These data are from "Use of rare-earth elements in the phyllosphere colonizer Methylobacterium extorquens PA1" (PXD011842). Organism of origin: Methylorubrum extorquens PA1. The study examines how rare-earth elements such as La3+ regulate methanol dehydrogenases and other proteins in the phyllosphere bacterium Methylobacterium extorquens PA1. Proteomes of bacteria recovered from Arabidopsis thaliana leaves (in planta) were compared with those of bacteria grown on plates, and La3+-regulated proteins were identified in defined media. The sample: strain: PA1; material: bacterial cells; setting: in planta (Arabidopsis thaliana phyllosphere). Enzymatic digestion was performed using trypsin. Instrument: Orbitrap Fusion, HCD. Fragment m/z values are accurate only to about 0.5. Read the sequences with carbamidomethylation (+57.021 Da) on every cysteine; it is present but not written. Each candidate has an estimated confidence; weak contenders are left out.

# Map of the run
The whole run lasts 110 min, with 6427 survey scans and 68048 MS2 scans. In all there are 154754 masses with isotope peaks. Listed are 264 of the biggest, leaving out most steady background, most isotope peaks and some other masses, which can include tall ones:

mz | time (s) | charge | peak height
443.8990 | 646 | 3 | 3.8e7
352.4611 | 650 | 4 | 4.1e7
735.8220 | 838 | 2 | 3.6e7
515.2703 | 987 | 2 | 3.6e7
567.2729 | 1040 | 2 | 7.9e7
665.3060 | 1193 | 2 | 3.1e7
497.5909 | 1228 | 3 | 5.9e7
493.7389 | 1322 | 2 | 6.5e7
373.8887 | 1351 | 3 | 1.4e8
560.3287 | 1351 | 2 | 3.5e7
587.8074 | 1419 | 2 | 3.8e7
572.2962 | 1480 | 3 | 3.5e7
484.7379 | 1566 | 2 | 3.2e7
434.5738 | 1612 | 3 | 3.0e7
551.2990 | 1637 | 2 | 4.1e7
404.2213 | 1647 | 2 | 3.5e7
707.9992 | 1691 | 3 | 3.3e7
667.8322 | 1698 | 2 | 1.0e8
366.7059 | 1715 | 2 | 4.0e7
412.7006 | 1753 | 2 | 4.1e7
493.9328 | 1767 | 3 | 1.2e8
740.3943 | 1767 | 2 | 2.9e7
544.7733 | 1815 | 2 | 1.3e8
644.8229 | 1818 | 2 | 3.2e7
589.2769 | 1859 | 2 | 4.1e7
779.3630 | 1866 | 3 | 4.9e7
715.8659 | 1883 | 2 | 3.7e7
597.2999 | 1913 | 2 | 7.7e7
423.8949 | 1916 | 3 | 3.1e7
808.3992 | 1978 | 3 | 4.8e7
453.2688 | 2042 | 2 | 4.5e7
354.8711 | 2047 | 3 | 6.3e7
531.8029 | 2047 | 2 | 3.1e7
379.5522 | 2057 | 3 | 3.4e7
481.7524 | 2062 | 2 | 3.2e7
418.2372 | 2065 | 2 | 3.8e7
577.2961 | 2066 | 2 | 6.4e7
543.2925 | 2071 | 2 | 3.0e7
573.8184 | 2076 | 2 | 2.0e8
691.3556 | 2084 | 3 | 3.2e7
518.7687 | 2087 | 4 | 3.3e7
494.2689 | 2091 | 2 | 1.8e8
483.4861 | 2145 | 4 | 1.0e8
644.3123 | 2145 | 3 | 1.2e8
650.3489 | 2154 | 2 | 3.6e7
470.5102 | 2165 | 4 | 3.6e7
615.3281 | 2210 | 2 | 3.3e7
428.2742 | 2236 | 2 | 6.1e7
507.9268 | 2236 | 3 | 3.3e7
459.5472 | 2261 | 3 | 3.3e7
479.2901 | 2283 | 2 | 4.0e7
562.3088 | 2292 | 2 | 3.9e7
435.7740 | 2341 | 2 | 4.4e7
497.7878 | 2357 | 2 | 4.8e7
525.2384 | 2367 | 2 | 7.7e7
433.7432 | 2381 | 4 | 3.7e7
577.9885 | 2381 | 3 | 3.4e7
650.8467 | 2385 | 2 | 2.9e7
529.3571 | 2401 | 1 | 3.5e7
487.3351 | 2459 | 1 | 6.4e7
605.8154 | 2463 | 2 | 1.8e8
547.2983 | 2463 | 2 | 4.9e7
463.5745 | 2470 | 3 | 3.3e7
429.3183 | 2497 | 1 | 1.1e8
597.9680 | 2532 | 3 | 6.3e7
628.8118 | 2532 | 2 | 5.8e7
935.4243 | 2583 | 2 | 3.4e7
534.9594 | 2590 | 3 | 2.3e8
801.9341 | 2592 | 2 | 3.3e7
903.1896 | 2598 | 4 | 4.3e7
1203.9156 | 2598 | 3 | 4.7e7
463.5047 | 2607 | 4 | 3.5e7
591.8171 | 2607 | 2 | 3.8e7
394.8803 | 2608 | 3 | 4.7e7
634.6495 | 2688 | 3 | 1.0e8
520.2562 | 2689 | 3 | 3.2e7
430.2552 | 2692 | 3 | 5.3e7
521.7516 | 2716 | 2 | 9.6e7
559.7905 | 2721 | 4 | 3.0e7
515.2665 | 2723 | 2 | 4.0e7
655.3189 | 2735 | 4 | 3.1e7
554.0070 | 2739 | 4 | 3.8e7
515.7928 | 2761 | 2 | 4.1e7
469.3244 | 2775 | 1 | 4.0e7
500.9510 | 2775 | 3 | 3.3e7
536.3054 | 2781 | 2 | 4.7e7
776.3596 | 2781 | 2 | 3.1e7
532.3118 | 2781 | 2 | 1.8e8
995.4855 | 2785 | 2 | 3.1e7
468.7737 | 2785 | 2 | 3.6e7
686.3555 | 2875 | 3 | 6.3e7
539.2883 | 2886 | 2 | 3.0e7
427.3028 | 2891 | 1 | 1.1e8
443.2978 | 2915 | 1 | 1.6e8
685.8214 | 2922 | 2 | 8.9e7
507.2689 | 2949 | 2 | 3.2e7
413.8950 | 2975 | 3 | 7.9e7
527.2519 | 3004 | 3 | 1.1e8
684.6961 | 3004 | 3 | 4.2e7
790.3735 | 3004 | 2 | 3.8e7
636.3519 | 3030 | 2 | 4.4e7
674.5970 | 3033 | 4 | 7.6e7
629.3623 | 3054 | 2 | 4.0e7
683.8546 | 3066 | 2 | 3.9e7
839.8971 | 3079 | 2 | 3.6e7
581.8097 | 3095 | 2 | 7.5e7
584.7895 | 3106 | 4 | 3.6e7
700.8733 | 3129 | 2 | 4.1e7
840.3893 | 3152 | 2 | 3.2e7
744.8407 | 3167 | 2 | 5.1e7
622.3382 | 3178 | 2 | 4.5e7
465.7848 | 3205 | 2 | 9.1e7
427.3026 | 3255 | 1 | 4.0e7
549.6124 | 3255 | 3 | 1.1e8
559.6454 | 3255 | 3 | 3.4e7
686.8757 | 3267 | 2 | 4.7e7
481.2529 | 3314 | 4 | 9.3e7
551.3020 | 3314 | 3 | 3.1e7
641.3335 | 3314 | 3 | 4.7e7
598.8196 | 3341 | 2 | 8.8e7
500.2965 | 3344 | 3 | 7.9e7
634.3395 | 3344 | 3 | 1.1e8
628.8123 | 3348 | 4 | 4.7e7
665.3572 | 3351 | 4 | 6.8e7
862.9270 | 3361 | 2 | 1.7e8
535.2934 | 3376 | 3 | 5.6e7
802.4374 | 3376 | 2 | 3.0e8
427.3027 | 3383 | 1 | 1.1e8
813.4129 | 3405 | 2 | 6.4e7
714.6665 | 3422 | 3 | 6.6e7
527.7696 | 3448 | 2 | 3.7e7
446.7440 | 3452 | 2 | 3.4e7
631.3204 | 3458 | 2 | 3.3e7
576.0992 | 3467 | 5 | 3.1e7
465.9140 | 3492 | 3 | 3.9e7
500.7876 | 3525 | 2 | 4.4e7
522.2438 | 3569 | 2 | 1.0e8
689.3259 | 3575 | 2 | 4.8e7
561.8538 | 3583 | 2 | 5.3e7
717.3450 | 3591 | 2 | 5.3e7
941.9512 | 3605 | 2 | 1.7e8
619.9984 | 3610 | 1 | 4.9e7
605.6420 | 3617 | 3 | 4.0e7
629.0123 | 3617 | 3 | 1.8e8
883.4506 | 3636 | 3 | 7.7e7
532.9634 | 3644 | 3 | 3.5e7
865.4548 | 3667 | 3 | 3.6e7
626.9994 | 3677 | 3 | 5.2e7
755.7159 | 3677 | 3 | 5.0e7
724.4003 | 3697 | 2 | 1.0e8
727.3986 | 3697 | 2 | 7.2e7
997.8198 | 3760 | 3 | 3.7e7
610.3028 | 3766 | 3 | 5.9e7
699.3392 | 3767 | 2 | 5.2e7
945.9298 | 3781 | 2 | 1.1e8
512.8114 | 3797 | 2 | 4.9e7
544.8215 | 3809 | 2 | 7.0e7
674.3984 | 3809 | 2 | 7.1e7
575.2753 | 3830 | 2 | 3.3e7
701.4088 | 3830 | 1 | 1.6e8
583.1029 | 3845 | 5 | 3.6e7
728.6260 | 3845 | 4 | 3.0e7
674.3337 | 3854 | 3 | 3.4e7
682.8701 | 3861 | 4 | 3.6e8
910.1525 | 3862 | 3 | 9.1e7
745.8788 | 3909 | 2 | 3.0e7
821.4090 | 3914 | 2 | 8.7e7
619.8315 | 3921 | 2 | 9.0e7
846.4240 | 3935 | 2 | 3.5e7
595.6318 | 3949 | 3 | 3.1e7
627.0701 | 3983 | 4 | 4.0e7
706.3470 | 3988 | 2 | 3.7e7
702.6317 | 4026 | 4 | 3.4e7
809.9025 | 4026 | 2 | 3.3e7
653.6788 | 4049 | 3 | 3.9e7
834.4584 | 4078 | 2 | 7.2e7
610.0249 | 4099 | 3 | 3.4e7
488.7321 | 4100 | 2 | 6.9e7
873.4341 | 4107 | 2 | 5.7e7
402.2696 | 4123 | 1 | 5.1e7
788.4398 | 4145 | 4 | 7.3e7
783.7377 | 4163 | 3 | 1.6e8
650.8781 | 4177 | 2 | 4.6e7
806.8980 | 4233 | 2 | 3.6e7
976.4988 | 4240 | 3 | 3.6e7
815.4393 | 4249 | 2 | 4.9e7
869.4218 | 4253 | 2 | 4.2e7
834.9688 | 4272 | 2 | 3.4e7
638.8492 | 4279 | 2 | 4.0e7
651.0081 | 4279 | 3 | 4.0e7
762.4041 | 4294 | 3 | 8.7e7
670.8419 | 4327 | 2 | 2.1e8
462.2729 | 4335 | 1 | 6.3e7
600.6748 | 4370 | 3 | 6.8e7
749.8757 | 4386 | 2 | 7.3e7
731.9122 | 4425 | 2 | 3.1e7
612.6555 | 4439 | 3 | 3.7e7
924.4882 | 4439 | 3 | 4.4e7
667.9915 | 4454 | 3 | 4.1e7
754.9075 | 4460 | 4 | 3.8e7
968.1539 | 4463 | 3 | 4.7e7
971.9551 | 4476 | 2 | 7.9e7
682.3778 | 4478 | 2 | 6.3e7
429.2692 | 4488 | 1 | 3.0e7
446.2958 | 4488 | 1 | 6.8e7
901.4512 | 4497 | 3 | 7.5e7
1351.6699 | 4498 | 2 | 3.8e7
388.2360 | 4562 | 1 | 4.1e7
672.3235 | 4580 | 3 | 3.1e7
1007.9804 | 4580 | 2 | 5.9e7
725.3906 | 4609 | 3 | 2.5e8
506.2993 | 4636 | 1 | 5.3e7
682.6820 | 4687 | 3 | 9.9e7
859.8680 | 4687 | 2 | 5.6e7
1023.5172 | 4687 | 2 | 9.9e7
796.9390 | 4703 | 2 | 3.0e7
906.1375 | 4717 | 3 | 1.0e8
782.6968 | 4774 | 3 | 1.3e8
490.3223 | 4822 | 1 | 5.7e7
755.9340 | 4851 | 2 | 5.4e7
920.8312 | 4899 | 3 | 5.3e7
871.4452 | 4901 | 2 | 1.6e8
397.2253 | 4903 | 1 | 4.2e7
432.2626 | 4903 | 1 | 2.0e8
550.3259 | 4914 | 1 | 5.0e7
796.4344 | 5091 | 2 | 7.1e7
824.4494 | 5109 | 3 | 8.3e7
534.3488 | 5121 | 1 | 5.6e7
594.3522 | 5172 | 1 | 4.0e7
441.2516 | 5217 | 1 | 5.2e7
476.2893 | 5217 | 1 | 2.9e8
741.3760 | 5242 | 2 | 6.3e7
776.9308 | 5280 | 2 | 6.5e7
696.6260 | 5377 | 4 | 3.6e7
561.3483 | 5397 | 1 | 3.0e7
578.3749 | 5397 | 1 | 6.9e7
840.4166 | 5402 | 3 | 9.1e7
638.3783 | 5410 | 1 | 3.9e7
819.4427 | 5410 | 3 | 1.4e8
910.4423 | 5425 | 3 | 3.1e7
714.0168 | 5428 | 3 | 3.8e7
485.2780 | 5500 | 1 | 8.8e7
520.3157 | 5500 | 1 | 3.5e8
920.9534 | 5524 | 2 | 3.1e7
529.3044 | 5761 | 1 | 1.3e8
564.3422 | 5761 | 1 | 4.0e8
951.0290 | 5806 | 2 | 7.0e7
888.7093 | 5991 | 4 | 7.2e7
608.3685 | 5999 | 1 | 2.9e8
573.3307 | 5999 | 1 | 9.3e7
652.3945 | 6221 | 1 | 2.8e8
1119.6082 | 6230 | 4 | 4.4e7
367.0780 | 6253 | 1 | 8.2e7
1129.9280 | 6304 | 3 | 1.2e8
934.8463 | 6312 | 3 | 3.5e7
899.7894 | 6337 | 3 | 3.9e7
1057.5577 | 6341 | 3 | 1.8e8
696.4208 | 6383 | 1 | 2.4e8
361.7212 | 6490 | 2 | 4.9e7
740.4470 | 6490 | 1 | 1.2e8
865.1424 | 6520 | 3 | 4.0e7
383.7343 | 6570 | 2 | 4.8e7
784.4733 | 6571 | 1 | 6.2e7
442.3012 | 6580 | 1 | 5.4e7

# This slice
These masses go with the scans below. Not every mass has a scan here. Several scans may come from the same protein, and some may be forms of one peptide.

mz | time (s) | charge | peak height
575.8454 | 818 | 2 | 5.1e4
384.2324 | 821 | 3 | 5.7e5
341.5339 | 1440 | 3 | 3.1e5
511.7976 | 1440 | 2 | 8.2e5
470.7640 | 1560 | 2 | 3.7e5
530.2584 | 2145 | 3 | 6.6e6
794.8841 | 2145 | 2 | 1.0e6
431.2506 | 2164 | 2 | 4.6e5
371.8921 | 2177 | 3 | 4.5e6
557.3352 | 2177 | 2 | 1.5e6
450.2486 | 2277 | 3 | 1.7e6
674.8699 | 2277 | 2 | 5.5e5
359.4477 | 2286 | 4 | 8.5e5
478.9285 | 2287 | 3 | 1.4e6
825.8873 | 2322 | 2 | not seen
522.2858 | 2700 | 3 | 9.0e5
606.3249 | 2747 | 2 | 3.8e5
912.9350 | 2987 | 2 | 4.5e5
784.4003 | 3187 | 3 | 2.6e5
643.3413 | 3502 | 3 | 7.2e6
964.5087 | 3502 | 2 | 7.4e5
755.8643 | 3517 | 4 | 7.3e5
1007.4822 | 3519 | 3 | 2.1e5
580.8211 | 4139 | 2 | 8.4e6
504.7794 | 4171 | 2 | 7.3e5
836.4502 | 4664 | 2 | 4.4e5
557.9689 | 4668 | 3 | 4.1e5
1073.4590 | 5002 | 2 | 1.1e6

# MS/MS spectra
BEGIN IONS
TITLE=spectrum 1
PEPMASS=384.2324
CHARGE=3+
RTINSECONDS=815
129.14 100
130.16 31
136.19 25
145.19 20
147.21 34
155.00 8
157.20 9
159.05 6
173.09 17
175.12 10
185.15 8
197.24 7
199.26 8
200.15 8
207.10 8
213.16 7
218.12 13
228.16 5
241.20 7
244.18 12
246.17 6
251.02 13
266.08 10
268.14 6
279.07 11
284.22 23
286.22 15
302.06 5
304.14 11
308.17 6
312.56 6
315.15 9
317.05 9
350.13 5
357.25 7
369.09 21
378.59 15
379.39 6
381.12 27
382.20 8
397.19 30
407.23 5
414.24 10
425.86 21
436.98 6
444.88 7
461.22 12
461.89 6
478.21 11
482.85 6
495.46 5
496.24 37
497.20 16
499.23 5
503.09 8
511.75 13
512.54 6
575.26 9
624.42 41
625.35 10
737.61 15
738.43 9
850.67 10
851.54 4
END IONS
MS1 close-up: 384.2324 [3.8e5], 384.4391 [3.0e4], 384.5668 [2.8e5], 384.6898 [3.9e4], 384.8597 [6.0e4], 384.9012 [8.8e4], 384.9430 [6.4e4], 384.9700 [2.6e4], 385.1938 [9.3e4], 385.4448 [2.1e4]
Interpreted peaks: 147.21: y1, 218.12: y2, 381.12: y3, 496.24: y4, 624.42: y5, 737.61: y6, 850.67: y7, 425.86: y7^2, 461.22: y8^2, 511.75: y9^2, 414.24: b4, 129.14: y1-18, 478.21: y4-18, 213.16: b2-17, 397.19: b4-17, 284.22: b3-17 or y7^3, 503.09: b9^2 or y9-18^2, 378.59: parent-18^3, 136.19: imm Y, 382.20: y3 13C, 497.20: y4 13C, 625.35: y5 13C, 738.43: y6 13C, 851.54: y7 13C
First choice: KTALIKDYAK 0.99

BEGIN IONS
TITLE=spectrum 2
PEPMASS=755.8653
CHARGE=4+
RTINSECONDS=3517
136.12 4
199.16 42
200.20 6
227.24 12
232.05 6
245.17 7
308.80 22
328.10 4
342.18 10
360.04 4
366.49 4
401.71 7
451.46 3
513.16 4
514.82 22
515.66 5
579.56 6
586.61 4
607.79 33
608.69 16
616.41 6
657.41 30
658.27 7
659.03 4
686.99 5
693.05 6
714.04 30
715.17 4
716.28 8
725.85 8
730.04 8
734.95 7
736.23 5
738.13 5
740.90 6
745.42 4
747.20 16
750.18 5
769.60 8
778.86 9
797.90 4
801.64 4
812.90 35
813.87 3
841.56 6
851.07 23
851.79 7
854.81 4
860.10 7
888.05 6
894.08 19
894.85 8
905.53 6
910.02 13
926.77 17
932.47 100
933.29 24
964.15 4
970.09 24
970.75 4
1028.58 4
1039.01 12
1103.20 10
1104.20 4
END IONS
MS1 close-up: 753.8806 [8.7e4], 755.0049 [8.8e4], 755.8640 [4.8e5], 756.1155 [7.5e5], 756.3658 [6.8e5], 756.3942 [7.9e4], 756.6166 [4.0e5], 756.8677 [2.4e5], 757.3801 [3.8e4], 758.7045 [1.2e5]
Interpreted peaks: 232.05: y2, 616.41: y5, 308.80: y5^2, 401.71: y7^2, 1028.58: y9, 514.82: y9^2, 607.79: y11^2, 657.41: y12^2, 714.04: y13^2, 910.02: y16^2, 1039.01: y18^2, 1103.20: y19^2, 778.86: y20^3, 894.08: y23^3, 970.09: y25^3, 227.24: b2, 342.18: b3, 797.90: b13^2, 932.47: b16^2, 199.16: a2, 851.07: y22^3 or y15-17^2, 136.12: imm Y
First choice: LLDEDTEEEKTYQLVGEPEADVREGR 0.99

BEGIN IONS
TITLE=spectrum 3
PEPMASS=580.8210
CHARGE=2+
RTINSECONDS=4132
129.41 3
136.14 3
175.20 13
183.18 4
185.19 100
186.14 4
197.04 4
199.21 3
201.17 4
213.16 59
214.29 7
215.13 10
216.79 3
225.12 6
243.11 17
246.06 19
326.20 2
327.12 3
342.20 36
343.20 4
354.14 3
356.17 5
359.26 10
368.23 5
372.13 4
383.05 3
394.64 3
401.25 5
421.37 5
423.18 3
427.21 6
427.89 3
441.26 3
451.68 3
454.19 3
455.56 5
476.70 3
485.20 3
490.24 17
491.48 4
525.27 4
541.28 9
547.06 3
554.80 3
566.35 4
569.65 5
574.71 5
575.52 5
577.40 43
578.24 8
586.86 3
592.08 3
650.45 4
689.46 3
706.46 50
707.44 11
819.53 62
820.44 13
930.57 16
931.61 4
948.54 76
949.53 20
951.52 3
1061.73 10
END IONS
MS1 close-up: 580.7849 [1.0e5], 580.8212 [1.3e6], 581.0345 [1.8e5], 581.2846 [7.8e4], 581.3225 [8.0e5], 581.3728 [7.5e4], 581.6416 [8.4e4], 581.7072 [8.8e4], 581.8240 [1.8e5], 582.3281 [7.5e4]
Interpreted peaks: 175.20: y1, 246.06: y2, 359.26: y3, 490.24: y4, 577.40: y5, 706.46: y6, 819.53: y7, 948.54: y8, 1061.73: y9, 213.16: b2, 342.20: b3, 689.46: y6-17, 930.57: y8-18, 566.35: b5-18, 185.19: a2, 427.21: a4, 578.24: y5 13C, 707.44: y6 13C, 820.44: y7 13C, 949.53: y8 13C
First choice: VLELESMIAR 0.99

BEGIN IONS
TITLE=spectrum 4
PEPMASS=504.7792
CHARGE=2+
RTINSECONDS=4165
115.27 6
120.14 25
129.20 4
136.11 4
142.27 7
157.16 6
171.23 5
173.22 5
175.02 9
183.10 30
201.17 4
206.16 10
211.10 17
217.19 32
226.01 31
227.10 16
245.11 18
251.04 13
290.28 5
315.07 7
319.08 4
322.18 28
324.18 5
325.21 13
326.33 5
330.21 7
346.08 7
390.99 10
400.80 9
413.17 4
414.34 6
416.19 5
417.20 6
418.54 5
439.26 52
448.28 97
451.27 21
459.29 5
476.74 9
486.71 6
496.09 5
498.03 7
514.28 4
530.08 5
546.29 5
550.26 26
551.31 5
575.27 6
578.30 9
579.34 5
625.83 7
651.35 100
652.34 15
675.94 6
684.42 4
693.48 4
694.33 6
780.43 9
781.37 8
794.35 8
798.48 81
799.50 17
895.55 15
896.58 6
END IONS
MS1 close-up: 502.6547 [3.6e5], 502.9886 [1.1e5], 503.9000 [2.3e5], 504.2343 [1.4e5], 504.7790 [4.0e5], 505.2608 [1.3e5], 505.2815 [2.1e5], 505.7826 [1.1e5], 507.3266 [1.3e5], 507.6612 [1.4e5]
Interpreted peaks: 175.02: y1, 322.18: y2, 451.27: y3, 550.26: y4, 651.35: y5, 798.48: y6, 895.55: y7, 448.28: y7^2, 211.10: b2, 459.29: b4, 157.16: y1-18, 780.43: y6-18, 439.26: y7-18^2, 183.10: a2, 330.21: a3, 120.14: imm F, 551.31: y4 13C, 652.34: y5 13C, 799.50: y6 13C, 896.58: y7 13C
First choice: LPFTVEFR 0.99

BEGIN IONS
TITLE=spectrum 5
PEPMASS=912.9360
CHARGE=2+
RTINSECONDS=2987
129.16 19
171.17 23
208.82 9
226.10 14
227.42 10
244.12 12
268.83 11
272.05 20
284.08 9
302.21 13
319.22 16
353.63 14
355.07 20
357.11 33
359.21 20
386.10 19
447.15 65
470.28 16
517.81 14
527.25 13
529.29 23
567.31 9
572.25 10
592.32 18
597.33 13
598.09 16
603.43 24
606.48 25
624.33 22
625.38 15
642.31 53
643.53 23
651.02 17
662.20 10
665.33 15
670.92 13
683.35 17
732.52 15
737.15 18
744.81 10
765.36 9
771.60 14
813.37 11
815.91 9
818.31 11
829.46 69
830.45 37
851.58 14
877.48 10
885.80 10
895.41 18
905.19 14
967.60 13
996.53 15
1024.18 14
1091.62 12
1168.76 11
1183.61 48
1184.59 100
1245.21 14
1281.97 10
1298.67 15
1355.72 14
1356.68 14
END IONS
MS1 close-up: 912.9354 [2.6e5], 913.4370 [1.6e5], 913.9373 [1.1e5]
Interpreted peaks: 319.22: y3, 447.15: y5, 603.43: y7, 732.52: y8, 829.46: y9, 1183.61: y12, 592.32: y12^2, 1298.67: y13, 1355.72: y14, 771.60: y16^2, 171.17: b2, 470.28: b5, 527.25: b6, 642.31: b7, 996.53: b10, 129.16: y1-18, 302.21: y3-17, 529.29: y6-17, 624.33: b7-18, 830.45: y9 13C, 1356.68: y14 13C
First choice: IGLDAGDPQEPEGVGAGDK 0.99

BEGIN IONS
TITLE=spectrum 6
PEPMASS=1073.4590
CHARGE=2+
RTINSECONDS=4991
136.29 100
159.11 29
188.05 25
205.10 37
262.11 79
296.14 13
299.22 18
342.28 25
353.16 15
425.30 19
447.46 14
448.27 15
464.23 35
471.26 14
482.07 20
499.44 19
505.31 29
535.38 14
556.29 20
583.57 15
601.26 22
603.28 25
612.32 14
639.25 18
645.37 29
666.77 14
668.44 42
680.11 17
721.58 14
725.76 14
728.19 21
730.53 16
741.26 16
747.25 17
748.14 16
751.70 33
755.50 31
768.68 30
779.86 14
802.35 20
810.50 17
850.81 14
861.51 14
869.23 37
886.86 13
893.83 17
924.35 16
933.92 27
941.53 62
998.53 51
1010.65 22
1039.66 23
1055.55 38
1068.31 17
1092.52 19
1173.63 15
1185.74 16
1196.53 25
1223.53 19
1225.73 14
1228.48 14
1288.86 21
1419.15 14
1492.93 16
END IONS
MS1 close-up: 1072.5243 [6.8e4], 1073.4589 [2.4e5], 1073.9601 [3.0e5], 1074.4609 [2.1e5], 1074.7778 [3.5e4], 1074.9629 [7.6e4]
Interpreted peaks: 205.10: y1, 262.11: y2, 425.30: y3, 645.37: y5, 448.27: b4, 505.31: b5, 668.44: b6, 755.50: b7, 941.53: b8, 998.53: b9, 1055.55: b10, 1223.53: b12, 612.32: b12^2, 751.70: b14^2, 861.51: b16^2, 464.23: y4-18, 136.29: imm Y, 159.11: imm W
First choice: RAYGGYSWGGPAYDYGYGW 0.99

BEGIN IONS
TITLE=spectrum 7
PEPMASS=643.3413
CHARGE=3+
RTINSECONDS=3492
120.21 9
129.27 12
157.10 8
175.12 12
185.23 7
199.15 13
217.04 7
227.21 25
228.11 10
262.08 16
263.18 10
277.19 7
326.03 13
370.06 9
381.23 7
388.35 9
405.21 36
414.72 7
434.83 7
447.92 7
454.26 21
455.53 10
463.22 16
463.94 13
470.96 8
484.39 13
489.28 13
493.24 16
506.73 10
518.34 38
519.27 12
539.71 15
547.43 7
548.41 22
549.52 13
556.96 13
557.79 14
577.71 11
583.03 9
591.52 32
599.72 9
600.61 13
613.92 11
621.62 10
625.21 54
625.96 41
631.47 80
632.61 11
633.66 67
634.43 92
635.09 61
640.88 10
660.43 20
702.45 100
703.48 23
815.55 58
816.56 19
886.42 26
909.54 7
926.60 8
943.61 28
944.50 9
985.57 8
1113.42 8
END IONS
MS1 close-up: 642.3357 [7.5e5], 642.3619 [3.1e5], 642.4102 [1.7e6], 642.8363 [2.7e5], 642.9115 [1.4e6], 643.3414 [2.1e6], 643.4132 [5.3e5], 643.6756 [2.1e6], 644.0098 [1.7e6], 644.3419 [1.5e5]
Interpreted peaks: 175.12: y1, 405.21: y3, 518.34: y4, 631.47: y5, 702.45: y6, 815.55: y7, 943.61: y8, 635.09: y11^2, 660.43: b7, 886.42: b9, 985.57: b10, 493.24: b10^2, 1113.42: b11, 613.92: b12^2, 157.10: y1-18, 926.60: y8-17, 434.83: b9-18^2, 484.39: b10-18^2, 548.41: b11-18^2, 519.27: y4 13C, 632.61: y5 13C, 703.48: y6 13C, 816.56: y7 13C, 944.50: y8 13C
First choice: GNKDTGSPEVQIAILTER 0.99

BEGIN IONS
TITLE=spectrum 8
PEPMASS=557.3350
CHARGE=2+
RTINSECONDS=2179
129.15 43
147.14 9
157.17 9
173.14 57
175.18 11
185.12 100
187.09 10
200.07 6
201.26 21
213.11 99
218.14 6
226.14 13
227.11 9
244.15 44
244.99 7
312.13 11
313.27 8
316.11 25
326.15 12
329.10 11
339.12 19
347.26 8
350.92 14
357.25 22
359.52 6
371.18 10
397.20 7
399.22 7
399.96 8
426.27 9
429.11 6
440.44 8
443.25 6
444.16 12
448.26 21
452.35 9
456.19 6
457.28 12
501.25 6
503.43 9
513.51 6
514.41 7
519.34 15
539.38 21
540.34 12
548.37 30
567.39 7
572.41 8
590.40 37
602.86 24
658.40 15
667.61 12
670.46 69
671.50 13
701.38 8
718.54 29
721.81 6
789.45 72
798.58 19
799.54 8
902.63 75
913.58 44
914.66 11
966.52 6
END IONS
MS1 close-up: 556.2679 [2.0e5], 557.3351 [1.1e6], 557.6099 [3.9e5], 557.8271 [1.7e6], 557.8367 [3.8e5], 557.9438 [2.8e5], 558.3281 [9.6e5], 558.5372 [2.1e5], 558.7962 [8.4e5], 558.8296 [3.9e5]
Interpreted peaks: 175.18: y1, 347.26: y3, 670.46: y6, 798.58: y7, 399.96: y7^2, 913.58: y8, 457.28: y8^2, 201.26: b2, 316.11: b3, 444.16: b4, 157.17: y1-18, 443.25: y4-17, 426.27: b4-18, 173.14: a2, 539.38: b5-18 or y5-18, 548.37: parent-18^2, 671.50: y6 13C, 799.54: y7 13C, 914.66: y8 13C
First choice: SIDKLPITAR 0.99

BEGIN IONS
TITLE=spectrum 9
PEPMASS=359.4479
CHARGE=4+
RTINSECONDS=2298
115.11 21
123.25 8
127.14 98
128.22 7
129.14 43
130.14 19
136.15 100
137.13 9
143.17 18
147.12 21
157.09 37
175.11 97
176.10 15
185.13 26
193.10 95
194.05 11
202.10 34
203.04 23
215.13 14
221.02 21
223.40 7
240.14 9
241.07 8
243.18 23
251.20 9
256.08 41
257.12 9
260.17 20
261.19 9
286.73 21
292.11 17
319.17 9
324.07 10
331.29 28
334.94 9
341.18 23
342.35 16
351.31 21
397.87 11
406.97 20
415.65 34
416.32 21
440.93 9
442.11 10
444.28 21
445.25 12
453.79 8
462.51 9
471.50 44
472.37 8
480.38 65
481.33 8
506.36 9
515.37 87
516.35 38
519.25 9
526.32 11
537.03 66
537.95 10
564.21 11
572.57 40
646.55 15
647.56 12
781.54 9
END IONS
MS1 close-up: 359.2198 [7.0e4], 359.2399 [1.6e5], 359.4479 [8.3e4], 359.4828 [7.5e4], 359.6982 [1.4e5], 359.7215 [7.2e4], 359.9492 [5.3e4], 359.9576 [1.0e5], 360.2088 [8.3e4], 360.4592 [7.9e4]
Interpreted peaks: 175.11: y1, 331.29: y2, 415.65: y6^2, 480.38: y7^2, 537.03: y8^2, 221.02: b2, 292.11: b3, 157.09: y1-18, 193.10: a2, 572.57: y4 or y9^2, 136.15: imm Y
First choice: GYAALEEELKRR 0.99

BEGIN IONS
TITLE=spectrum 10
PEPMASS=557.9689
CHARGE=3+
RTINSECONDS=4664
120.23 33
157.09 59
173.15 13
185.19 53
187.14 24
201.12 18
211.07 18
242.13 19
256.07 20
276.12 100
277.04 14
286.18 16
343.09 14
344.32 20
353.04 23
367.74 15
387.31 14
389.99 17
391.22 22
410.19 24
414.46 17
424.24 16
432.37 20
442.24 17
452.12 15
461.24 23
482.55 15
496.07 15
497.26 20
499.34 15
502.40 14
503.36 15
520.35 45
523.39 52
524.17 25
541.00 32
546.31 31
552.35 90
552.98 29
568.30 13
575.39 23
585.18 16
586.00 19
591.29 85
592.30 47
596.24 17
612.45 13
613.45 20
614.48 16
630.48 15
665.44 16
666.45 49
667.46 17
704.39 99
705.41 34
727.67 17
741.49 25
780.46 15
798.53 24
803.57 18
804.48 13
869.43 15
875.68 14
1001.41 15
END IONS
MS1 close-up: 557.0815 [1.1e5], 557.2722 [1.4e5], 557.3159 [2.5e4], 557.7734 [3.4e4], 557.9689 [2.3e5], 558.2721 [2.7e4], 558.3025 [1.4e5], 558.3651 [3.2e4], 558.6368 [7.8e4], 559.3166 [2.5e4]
Interpreted peaks: 276.12: y2, 391.22: y3, 520.35: y4, 591.29: y5, 704.39: y6, 803.57: y7, 185.19: b2, 256.07: b3, 612.45: b7, 798.53: b9, 869.43: b10, 523.39: b6-18, 157.09: a2 or y1-18, 552.35: parent-18^3, 705.41: y6 13C
First choice: ALATLAAADAVLAEDTR 0.99

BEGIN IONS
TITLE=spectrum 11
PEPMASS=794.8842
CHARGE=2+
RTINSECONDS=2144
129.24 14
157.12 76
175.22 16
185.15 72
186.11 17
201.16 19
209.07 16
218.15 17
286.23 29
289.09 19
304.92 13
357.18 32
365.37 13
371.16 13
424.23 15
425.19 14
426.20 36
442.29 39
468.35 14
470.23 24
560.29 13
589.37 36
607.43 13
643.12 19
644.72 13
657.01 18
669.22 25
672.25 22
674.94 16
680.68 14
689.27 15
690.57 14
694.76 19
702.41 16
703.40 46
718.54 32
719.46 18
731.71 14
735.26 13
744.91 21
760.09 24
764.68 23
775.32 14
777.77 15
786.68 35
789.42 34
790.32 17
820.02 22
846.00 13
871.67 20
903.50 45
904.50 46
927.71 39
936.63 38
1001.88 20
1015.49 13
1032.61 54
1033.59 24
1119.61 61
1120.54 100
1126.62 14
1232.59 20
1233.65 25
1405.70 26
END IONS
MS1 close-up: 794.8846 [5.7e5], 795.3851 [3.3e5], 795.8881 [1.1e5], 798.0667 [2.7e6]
Interpreted peaks: 218.15: y2, 289.09: y3, 426.20: y4, 589.37: y5, 718.54: y6, 789.42: y7, 903.50: y8, 1032.61: y9, 1119.61: y10, 560.29: y10^2, 1232.59: y11, 185.15: b2, 357.18: b4, 470.23: b5, 129.24: y1-18, 201.16: y2-17, 1015.49: y9-17, 157.12: a2, 442.29: a5, 719.46: y6 13C, 790.32: y7 13C, 1033.59: y9 13C
First choice: ALGDLSENAEYHAAK 0.99

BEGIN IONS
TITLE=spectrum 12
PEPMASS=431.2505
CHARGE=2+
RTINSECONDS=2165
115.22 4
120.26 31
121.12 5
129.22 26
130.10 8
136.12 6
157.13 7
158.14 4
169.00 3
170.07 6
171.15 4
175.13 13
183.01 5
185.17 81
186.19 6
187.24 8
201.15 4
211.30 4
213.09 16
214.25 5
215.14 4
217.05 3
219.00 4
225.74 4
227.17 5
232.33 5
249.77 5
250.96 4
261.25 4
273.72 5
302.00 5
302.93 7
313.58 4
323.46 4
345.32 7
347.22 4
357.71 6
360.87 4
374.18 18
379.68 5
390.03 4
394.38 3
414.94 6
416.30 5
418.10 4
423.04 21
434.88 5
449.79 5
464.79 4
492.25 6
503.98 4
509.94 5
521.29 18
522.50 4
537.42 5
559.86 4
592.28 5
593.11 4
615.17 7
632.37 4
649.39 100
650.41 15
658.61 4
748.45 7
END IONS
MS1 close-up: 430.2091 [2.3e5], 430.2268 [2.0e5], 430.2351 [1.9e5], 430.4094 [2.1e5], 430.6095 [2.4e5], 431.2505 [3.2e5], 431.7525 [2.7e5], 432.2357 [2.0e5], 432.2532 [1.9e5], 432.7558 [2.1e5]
Interpreted peaks: 175.13: y1, 374.18: y4, 521.29: y5, 592.28: y6, 649.39: y7, 748.45: y8, 213.09: b2, 157.13: y1-18, 185.17: a2, 423.04: parent-17^2, 120.26: imm F, 650.41: y7 13C
First choice: LVGAFAAGR 0.99

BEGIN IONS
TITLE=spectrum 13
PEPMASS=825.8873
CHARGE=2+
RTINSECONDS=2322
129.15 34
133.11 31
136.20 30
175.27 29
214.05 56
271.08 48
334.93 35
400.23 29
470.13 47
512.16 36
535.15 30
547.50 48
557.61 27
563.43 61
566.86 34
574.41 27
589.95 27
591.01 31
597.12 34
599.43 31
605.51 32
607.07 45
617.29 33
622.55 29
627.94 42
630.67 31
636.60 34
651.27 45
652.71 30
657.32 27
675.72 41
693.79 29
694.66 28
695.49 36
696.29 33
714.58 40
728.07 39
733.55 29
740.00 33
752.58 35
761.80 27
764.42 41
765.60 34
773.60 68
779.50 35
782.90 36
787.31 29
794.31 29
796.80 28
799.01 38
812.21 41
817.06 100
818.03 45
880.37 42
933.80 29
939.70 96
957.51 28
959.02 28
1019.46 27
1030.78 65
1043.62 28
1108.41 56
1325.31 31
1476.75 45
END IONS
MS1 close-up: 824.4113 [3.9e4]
Interpreted peaks: 175.27: y1, 939.70: y8, 214.05: b2, 271.08: b3, 597.12: b5, 1476.75: b13, 817.06: parent-18^2, 136.20: imm Y
First choice: NVGYYDGGYYAPRR 0.90

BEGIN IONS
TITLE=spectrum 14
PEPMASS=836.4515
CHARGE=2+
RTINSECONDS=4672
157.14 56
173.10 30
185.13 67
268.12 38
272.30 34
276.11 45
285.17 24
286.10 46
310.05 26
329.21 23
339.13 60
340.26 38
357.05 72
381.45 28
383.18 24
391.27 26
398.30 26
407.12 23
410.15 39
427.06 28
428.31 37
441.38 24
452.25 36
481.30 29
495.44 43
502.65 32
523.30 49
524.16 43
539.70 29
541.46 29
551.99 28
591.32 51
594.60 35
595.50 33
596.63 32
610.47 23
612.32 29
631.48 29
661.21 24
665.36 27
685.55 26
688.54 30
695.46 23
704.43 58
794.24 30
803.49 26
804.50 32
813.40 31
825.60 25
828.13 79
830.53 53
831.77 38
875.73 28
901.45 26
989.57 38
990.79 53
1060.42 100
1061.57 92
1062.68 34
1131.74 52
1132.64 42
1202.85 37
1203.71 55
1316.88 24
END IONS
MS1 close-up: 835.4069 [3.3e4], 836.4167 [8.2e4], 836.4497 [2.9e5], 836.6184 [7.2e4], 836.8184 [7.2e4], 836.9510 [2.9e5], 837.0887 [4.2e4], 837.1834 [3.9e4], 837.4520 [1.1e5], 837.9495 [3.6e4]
The same neutral mass as scan 10, in a different charge state and at about the same time. The peaks in common include scan 10's b2, b7, y2, y3, y5, y6 and y7.
Interpreted peaks: 276.11: y2, 391.27: y3, 591.32: y5, 704.43: y6, 803.49: y7, 989.57: y9, 495.44: y9^2, 1060.42: y10, 1131.74: y11, 1202.85: y12, 185.13: b2, 357.05: b4, 541.46: b6, 612.32: b7, 452.25: b5-18, 523.30: b6-18, 665.36: b8-18, 329.21: a4, 157.14: a2 or y1-18, 1132.64: y11 13C
First choice: ALATLAAADAVLAEDTR 0.98

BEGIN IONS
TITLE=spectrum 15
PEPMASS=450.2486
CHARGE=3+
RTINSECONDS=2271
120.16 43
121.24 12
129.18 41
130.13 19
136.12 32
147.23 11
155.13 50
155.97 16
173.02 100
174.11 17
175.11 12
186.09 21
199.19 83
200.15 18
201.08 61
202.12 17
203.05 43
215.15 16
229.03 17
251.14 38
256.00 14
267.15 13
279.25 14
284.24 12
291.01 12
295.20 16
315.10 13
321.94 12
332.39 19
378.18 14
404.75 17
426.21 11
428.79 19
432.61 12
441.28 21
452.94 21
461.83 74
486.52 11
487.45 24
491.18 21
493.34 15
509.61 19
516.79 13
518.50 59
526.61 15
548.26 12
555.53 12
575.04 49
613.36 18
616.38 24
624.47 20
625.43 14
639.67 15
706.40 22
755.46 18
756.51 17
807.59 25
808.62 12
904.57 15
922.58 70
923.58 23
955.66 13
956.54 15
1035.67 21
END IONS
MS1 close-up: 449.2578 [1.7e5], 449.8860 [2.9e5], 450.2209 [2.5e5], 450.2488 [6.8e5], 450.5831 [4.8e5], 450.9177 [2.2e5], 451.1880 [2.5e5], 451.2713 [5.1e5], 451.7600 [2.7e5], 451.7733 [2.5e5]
Interpreted peaks: 147.23: y1, 291.01: y3, 378.18: y4, 491.18: y5, 706.40: y7, 807.59: y8, 922.58: y9, 461.83: y9^2, 1035.67: y10, 518.50: y10^2, 575.04: y11^2, 639.67: y12^2, 201.08: b2, 486.52: b9^2, 129.18: y1-18, 173.02: a2, 808.62: y8 13C, 923.58: y9 13C
First choice: AEIIDTSKLSGSK 0.99

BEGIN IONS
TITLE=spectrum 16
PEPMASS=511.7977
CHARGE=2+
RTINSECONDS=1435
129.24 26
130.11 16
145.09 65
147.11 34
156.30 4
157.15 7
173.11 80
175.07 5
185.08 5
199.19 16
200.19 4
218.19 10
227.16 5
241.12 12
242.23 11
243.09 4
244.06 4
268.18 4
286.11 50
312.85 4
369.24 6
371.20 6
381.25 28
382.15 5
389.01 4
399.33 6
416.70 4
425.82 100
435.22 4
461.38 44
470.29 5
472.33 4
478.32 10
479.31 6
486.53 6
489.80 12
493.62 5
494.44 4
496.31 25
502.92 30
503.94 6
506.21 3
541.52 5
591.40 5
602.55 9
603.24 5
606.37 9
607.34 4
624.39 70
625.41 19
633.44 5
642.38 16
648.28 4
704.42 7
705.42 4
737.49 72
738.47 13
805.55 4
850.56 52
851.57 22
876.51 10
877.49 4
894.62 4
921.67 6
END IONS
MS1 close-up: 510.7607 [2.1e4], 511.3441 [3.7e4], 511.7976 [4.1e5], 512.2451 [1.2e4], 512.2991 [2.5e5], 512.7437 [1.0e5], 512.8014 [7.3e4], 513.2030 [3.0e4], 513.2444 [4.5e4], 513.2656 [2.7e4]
Against scan 1, this peptide measures about 128.09 Da lighter. The peaks in common include that scan's y2, y3, y4, y5, y6, y7, y7^2 and y8^2. Shifted by that mass: scan 1's b4 to 286.11 (b3 here).
Interpreted peaks: 147.11: y1, 218.19: y2, 381.25: y3, 496.31: y4, 624.39: y5, 737.49: y6, 369.24: y6^2, 850.56: y7, 425.82: y7^2, 921.67: y8, 461.38: y8^2, 173.11: b2, 286.11: b3, 399.33: b4, 642.38: b6, 805.55: b7, 876.51: b8, 478.32: y4-18, 606.37: y5-18, 268.18: b3-18, 145.09: a2, 502.92: parent-18^2, 382.15: y3 13C, 738.47: y6 13C, 851.57: y7 13C, 877.49: b8 13C
First choice: TALIKDYAK 0.99

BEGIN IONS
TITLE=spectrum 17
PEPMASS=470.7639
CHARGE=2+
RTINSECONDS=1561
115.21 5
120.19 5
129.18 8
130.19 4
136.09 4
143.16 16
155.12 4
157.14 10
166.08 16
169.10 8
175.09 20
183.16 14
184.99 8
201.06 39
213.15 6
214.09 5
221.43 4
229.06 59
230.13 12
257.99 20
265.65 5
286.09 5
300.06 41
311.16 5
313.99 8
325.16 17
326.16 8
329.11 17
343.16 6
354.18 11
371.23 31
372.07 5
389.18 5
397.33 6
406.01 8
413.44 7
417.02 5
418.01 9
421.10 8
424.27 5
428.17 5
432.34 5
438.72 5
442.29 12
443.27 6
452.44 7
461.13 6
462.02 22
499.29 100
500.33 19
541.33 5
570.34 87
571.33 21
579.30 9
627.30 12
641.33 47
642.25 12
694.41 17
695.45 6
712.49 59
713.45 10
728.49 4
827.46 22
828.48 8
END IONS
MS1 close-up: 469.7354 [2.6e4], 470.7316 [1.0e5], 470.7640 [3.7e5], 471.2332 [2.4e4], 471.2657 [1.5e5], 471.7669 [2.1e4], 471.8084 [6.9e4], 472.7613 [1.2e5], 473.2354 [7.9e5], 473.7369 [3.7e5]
Interpreted peaks: 175.09: y1, 442.29: y4, 499.29: y5, 570.34: y6, 641.33: y7, 712.49: y8, 827.46: y9, 229.06: b2, 300.06: b3, 157.14: y1-18, 694.41: y8-18, 201.06: a2, 343.16: a4, 354.18: y3-17 or b4-17, 371.23: y3 or b4, 462.02: parent-18^2, 500.33: y5 13C, 571.33: y6 13C, 642.25: y7 13C, 713.45: y8 13C, 828.48: y9 13C
First choice: IDAAAGAPVR 0.99

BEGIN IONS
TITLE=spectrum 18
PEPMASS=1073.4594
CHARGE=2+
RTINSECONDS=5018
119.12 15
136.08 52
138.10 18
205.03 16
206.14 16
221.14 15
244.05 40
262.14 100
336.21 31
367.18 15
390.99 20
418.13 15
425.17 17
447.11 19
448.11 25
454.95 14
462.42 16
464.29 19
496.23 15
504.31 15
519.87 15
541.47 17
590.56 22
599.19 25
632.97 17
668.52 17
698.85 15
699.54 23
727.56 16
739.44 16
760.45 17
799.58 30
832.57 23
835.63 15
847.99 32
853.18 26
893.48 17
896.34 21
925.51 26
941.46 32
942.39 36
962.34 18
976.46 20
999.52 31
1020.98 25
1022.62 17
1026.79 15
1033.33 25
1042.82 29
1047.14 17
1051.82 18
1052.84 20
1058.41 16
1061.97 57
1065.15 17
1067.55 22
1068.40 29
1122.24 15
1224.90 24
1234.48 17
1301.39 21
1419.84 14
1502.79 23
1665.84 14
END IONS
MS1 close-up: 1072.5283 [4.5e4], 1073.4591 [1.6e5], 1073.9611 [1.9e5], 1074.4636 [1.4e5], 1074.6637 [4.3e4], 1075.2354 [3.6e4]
The same precursor as scan 6 and at about the same time. Recurring here: that scan's b4, b6, b8, y1, y2 and y3.
Interpreted peaks: 205.03: y1, 262.14: y2, 425.17: y3, 760.45: y6, 390.99: b3, 448.11: b4, 668.52: b6, 941.46: b8, 244.05: y2-18, 464.29: y4-18, 976.46: y8-18, 136.08: imm Y
First choice: RAYGGYSWGGPAYDYGYGW 0.99

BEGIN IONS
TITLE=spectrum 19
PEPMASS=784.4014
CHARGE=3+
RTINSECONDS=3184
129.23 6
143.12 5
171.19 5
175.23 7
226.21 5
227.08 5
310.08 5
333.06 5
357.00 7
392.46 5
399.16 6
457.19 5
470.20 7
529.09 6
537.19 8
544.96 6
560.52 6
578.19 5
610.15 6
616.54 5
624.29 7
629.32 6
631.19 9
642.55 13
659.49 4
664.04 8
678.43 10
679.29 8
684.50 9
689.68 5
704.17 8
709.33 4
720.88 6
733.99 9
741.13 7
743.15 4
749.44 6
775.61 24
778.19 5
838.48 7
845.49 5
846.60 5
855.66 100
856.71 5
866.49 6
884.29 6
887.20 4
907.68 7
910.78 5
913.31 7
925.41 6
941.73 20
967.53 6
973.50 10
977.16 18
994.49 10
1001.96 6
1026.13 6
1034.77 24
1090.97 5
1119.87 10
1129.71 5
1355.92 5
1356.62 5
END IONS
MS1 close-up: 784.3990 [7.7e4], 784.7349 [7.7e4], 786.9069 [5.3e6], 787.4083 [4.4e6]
Against scan 5, the neutral mass is about 526.32 Da heavier. Recurring here: that scan's b2, b5 and b7. Shifted by that mass, divided by the ion's charge: that scan's y3 to 845.49 (y8 here), y5 to 973.50 (y10 here), y7 to 1129.71 (y12 here), y9 to 1355.92 (y14 here), y12^2 to 855.66 (y17^2 here).
Interpreted peaks: 175.23: y1, 845.49: y8, 973.50: y10, 537.19: y11^2, 1129.71: y12, 1355.92: y14, 678.43: y14^2, 743.15: y15^2, 855.66: y17^2, 941.73: y19^2, 977.16: y20^2, 1034.77: y21^2, 1119.87: y23^2, 171.19: b2, 399.16: b4, 470.20: b5, 642.55: b7, 733.99: y15-18^2, 624.29: b7-18, 631.19: b13-18^2, 143.12: a2
First choice: IGLDAGDPQEPEGVGAGDKAIVSR 0.99

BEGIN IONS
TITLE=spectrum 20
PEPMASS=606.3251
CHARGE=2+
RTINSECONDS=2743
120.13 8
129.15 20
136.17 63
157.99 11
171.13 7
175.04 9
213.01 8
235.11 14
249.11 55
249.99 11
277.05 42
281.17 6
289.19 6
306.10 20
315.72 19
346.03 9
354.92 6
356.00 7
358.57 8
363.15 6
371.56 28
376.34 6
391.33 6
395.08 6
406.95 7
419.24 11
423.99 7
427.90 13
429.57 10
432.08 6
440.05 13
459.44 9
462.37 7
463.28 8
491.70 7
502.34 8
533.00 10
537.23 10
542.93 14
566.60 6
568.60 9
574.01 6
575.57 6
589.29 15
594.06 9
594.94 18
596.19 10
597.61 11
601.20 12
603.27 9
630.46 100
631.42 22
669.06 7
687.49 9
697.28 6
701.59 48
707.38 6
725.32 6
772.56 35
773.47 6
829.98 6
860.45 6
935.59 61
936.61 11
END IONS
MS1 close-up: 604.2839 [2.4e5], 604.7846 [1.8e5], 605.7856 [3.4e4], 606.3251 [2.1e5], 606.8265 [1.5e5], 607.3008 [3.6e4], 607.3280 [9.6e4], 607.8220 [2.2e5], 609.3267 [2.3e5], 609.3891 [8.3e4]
Interpreted peaks: 363.15: y3, 462.37: y4, 630.46: y6, 315.72: y6^2, 701.59: y7, 772.56: y8, 935.59: y9, 277.05: b2, 936.61: b9, 459.44: y9-18^2, 249.11: a2, 597.61: parent-18^2, 631.42: y6 13C, 773.47: y8 13C
First choice: YLYAAPAVSTR 0.99

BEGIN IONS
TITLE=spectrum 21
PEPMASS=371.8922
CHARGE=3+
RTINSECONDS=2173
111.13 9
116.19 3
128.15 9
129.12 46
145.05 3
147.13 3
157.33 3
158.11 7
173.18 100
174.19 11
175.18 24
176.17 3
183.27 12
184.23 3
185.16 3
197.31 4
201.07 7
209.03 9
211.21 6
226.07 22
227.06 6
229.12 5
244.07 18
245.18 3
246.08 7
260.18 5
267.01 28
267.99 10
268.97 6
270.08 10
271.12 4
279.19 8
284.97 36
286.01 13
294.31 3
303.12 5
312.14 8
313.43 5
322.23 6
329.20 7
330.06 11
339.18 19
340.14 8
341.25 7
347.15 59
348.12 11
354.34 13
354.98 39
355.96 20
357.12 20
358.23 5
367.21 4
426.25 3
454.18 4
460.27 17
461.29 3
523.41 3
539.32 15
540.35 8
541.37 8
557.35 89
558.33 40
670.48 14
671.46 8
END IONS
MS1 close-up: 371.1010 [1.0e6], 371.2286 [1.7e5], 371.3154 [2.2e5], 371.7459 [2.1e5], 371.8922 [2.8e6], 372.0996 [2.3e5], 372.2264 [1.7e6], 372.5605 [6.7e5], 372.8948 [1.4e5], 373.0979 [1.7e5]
The same neutral mass as scan 8, in a different charge state and at about the same time. Shared peaks include scan 8's b2, y1, y3 and y6.
Interpreted peaks: 175.18: y1, 246.08: y2, 347.15: y3, 460.27: y4, 670.48: y6, 267.01: y7^3, 201.07: b2, 158.11: y1-17, 229.12: y2-17, 329.20: y3-18, 173.18: a2, 539.32: b5-18 or y5-18, 557.35: y5 or b5
First choice: SIDKLPITAR 0.99

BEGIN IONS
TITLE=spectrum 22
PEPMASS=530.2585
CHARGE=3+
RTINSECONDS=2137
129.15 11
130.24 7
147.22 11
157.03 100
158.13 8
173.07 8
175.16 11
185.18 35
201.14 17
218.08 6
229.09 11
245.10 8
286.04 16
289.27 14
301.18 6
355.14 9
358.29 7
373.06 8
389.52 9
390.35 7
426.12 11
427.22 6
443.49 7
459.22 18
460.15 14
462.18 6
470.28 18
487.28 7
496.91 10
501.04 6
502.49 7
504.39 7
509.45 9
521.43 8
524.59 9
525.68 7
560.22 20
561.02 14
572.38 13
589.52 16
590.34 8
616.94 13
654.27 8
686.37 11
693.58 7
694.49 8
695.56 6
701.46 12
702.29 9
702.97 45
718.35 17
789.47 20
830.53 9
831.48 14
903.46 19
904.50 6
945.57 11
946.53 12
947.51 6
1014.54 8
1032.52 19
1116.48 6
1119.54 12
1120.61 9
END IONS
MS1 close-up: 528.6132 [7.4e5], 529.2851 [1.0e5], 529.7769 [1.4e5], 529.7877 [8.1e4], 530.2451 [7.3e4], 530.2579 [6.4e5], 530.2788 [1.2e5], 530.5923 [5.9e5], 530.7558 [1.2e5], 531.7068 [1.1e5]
The same neutral mass as scan 11, at another charge and at about the same time. Shared peaks include scan 11's y2, y3, y6, y7, y8, y9, y10 and y10^2.
Interpreted peaks: 147.22: y1, 218.08: y2, 289.27: y3, 718.35: y6, 789.47: y7, 903.46: y8, 1032.52: y9, 1119.54: y10, 560.22: y10^2, 616.94: y11^2, 702.97: y13^2, 185.18: b2, 470.28: b5, 129.15: y1-18, 201.14: y2-17, 1014.54: y9-18, 157.03: a2, 686.37: b7 or b13^2, 524.59: parent-18^3, 904.50: y8 13C, 1120.61: y10 13C
First choice: ALGDLSENAEYHAAK 0.99

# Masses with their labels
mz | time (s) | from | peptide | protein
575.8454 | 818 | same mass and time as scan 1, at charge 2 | KTALIKDYAK | rpsO
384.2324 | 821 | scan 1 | KTALIKDYAK | rpsO
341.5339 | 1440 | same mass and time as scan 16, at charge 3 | TALIKDYAK | rpsO
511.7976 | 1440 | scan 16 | TALIKDYAK | rpsO
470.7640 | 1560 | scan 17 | IDAAAGAPVR | histidine kinase (A0AAX3WIP0)
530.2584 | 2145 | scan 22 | ALGDLSENAEYHAAK | greA
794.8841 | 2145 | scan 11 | ALGDLSENAEYHAAK | greA
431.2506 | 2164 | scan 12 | LVGAFAAGR | Aldehyde oxidase and xanthine dehydrogenase molybdopterin binding (B7KRE4)
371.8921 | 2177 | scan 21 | SIDKLPITAR | greA
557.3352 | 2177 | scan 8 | SIDKLPITAR | greA
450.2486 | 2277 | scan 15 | AEIIDTSKLSGSK | greA
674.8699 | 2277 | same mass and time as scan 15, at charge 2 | AEIIDTSKLSGSK | greA
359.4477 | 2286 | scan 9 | GYAALEEELKRR | greA
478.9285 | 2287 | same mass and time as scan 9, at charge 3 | GYAALEEELKRR | greA
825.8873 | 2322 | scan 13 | NVGYYDGGYYAPRR | Rhodanese domain-containing protein (A0A2N9ASP4)
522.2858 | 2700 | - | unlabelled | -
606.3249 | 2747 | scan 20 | YLYAAPAVSTR | Aldehyde oxidase and xanthine dehydrogenase molybdopterin binding (B7KRE4)
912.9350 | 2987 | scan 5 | IGLDAGDPQEPEGVGAGDK | Aldehyde oxidase and xanthine dehydrogenase molybdopterin binding (B7KRE4)
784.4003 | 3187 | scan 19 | IGLDAGDPQEPEGVGAGDKAIVSR | Aldehyde oxidase and xanthine dehydrogenase molybdopterin binding (B7KRE4)
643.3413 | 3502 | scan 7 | GNKDTGSPEVQIAILTER | rpsO
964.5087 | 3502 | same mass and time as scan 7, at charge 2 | GNKDTGSPEVQIAILTER | rpsO
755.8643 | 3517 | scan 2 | LLDEDTEEEKTYQLVGEPEADVREGR | greA
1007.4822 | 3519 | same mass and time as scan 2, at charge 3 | LLDEDTEEEKTYQLVGEPEADVREGR | greA
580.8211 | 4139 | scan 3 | VLELESMIAR | greA
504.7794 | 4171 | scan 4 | LPFTVEFR | histidine kinase (A0AAX3WIP0)
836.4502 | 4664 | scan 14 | ALATLAAADAVLAEDTR | rmsL
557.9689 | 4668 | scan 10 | ALATLAAADAVLAEDTR | rmsL
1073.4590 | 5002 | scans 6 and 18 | RAYGGYSWGGPAYDYGYGW | Rhodanese domain-containing protein (A0A2N9ASP4)

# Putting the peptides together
- Scans 1, 7 and 16: 3 peptides of Small ribosomal subunit protein uS15 (rpsO, A9W8P9, Methylorubrum extorquens). These scans cover residues 8-35 of its 89 residues.
- Scans 2, 3, 8, 9, 11, 15, 21 and 22: 6 peptides of Transcription elongation factor GreA (greA, A0A1S1P4F8, Methylorubrum extorquens). These scans cover residues 2-23, 40-54, 64-86 and 95-120 of its 160 residues.
- Scans 4 and 17: 2 peptides of histidine kinase (KEC54_02095, A0AAX3WIP0, Methylorubrum extorquens). These scans cover residues 93-100 and 283-292 of its 359 residues.
- Scans 5, 12, 19 and 20: 4 peptides of Aldehyde oxidase and xanthine dehydrogenase molybdopterin binding (Mchl_3042, B7KRE4, Methylorubrum extorquens). These scans cover residues 143-166, 330-340 and 628-636 of its 747 residues.
- Scans 6, 13 and 18: 2 peptides of Rhodanese domain-containing protein (KEC54_12210, A0A2N9ASP4, Methylorubrum extorquens). These scans cover residues 98-129 of its 129 residues.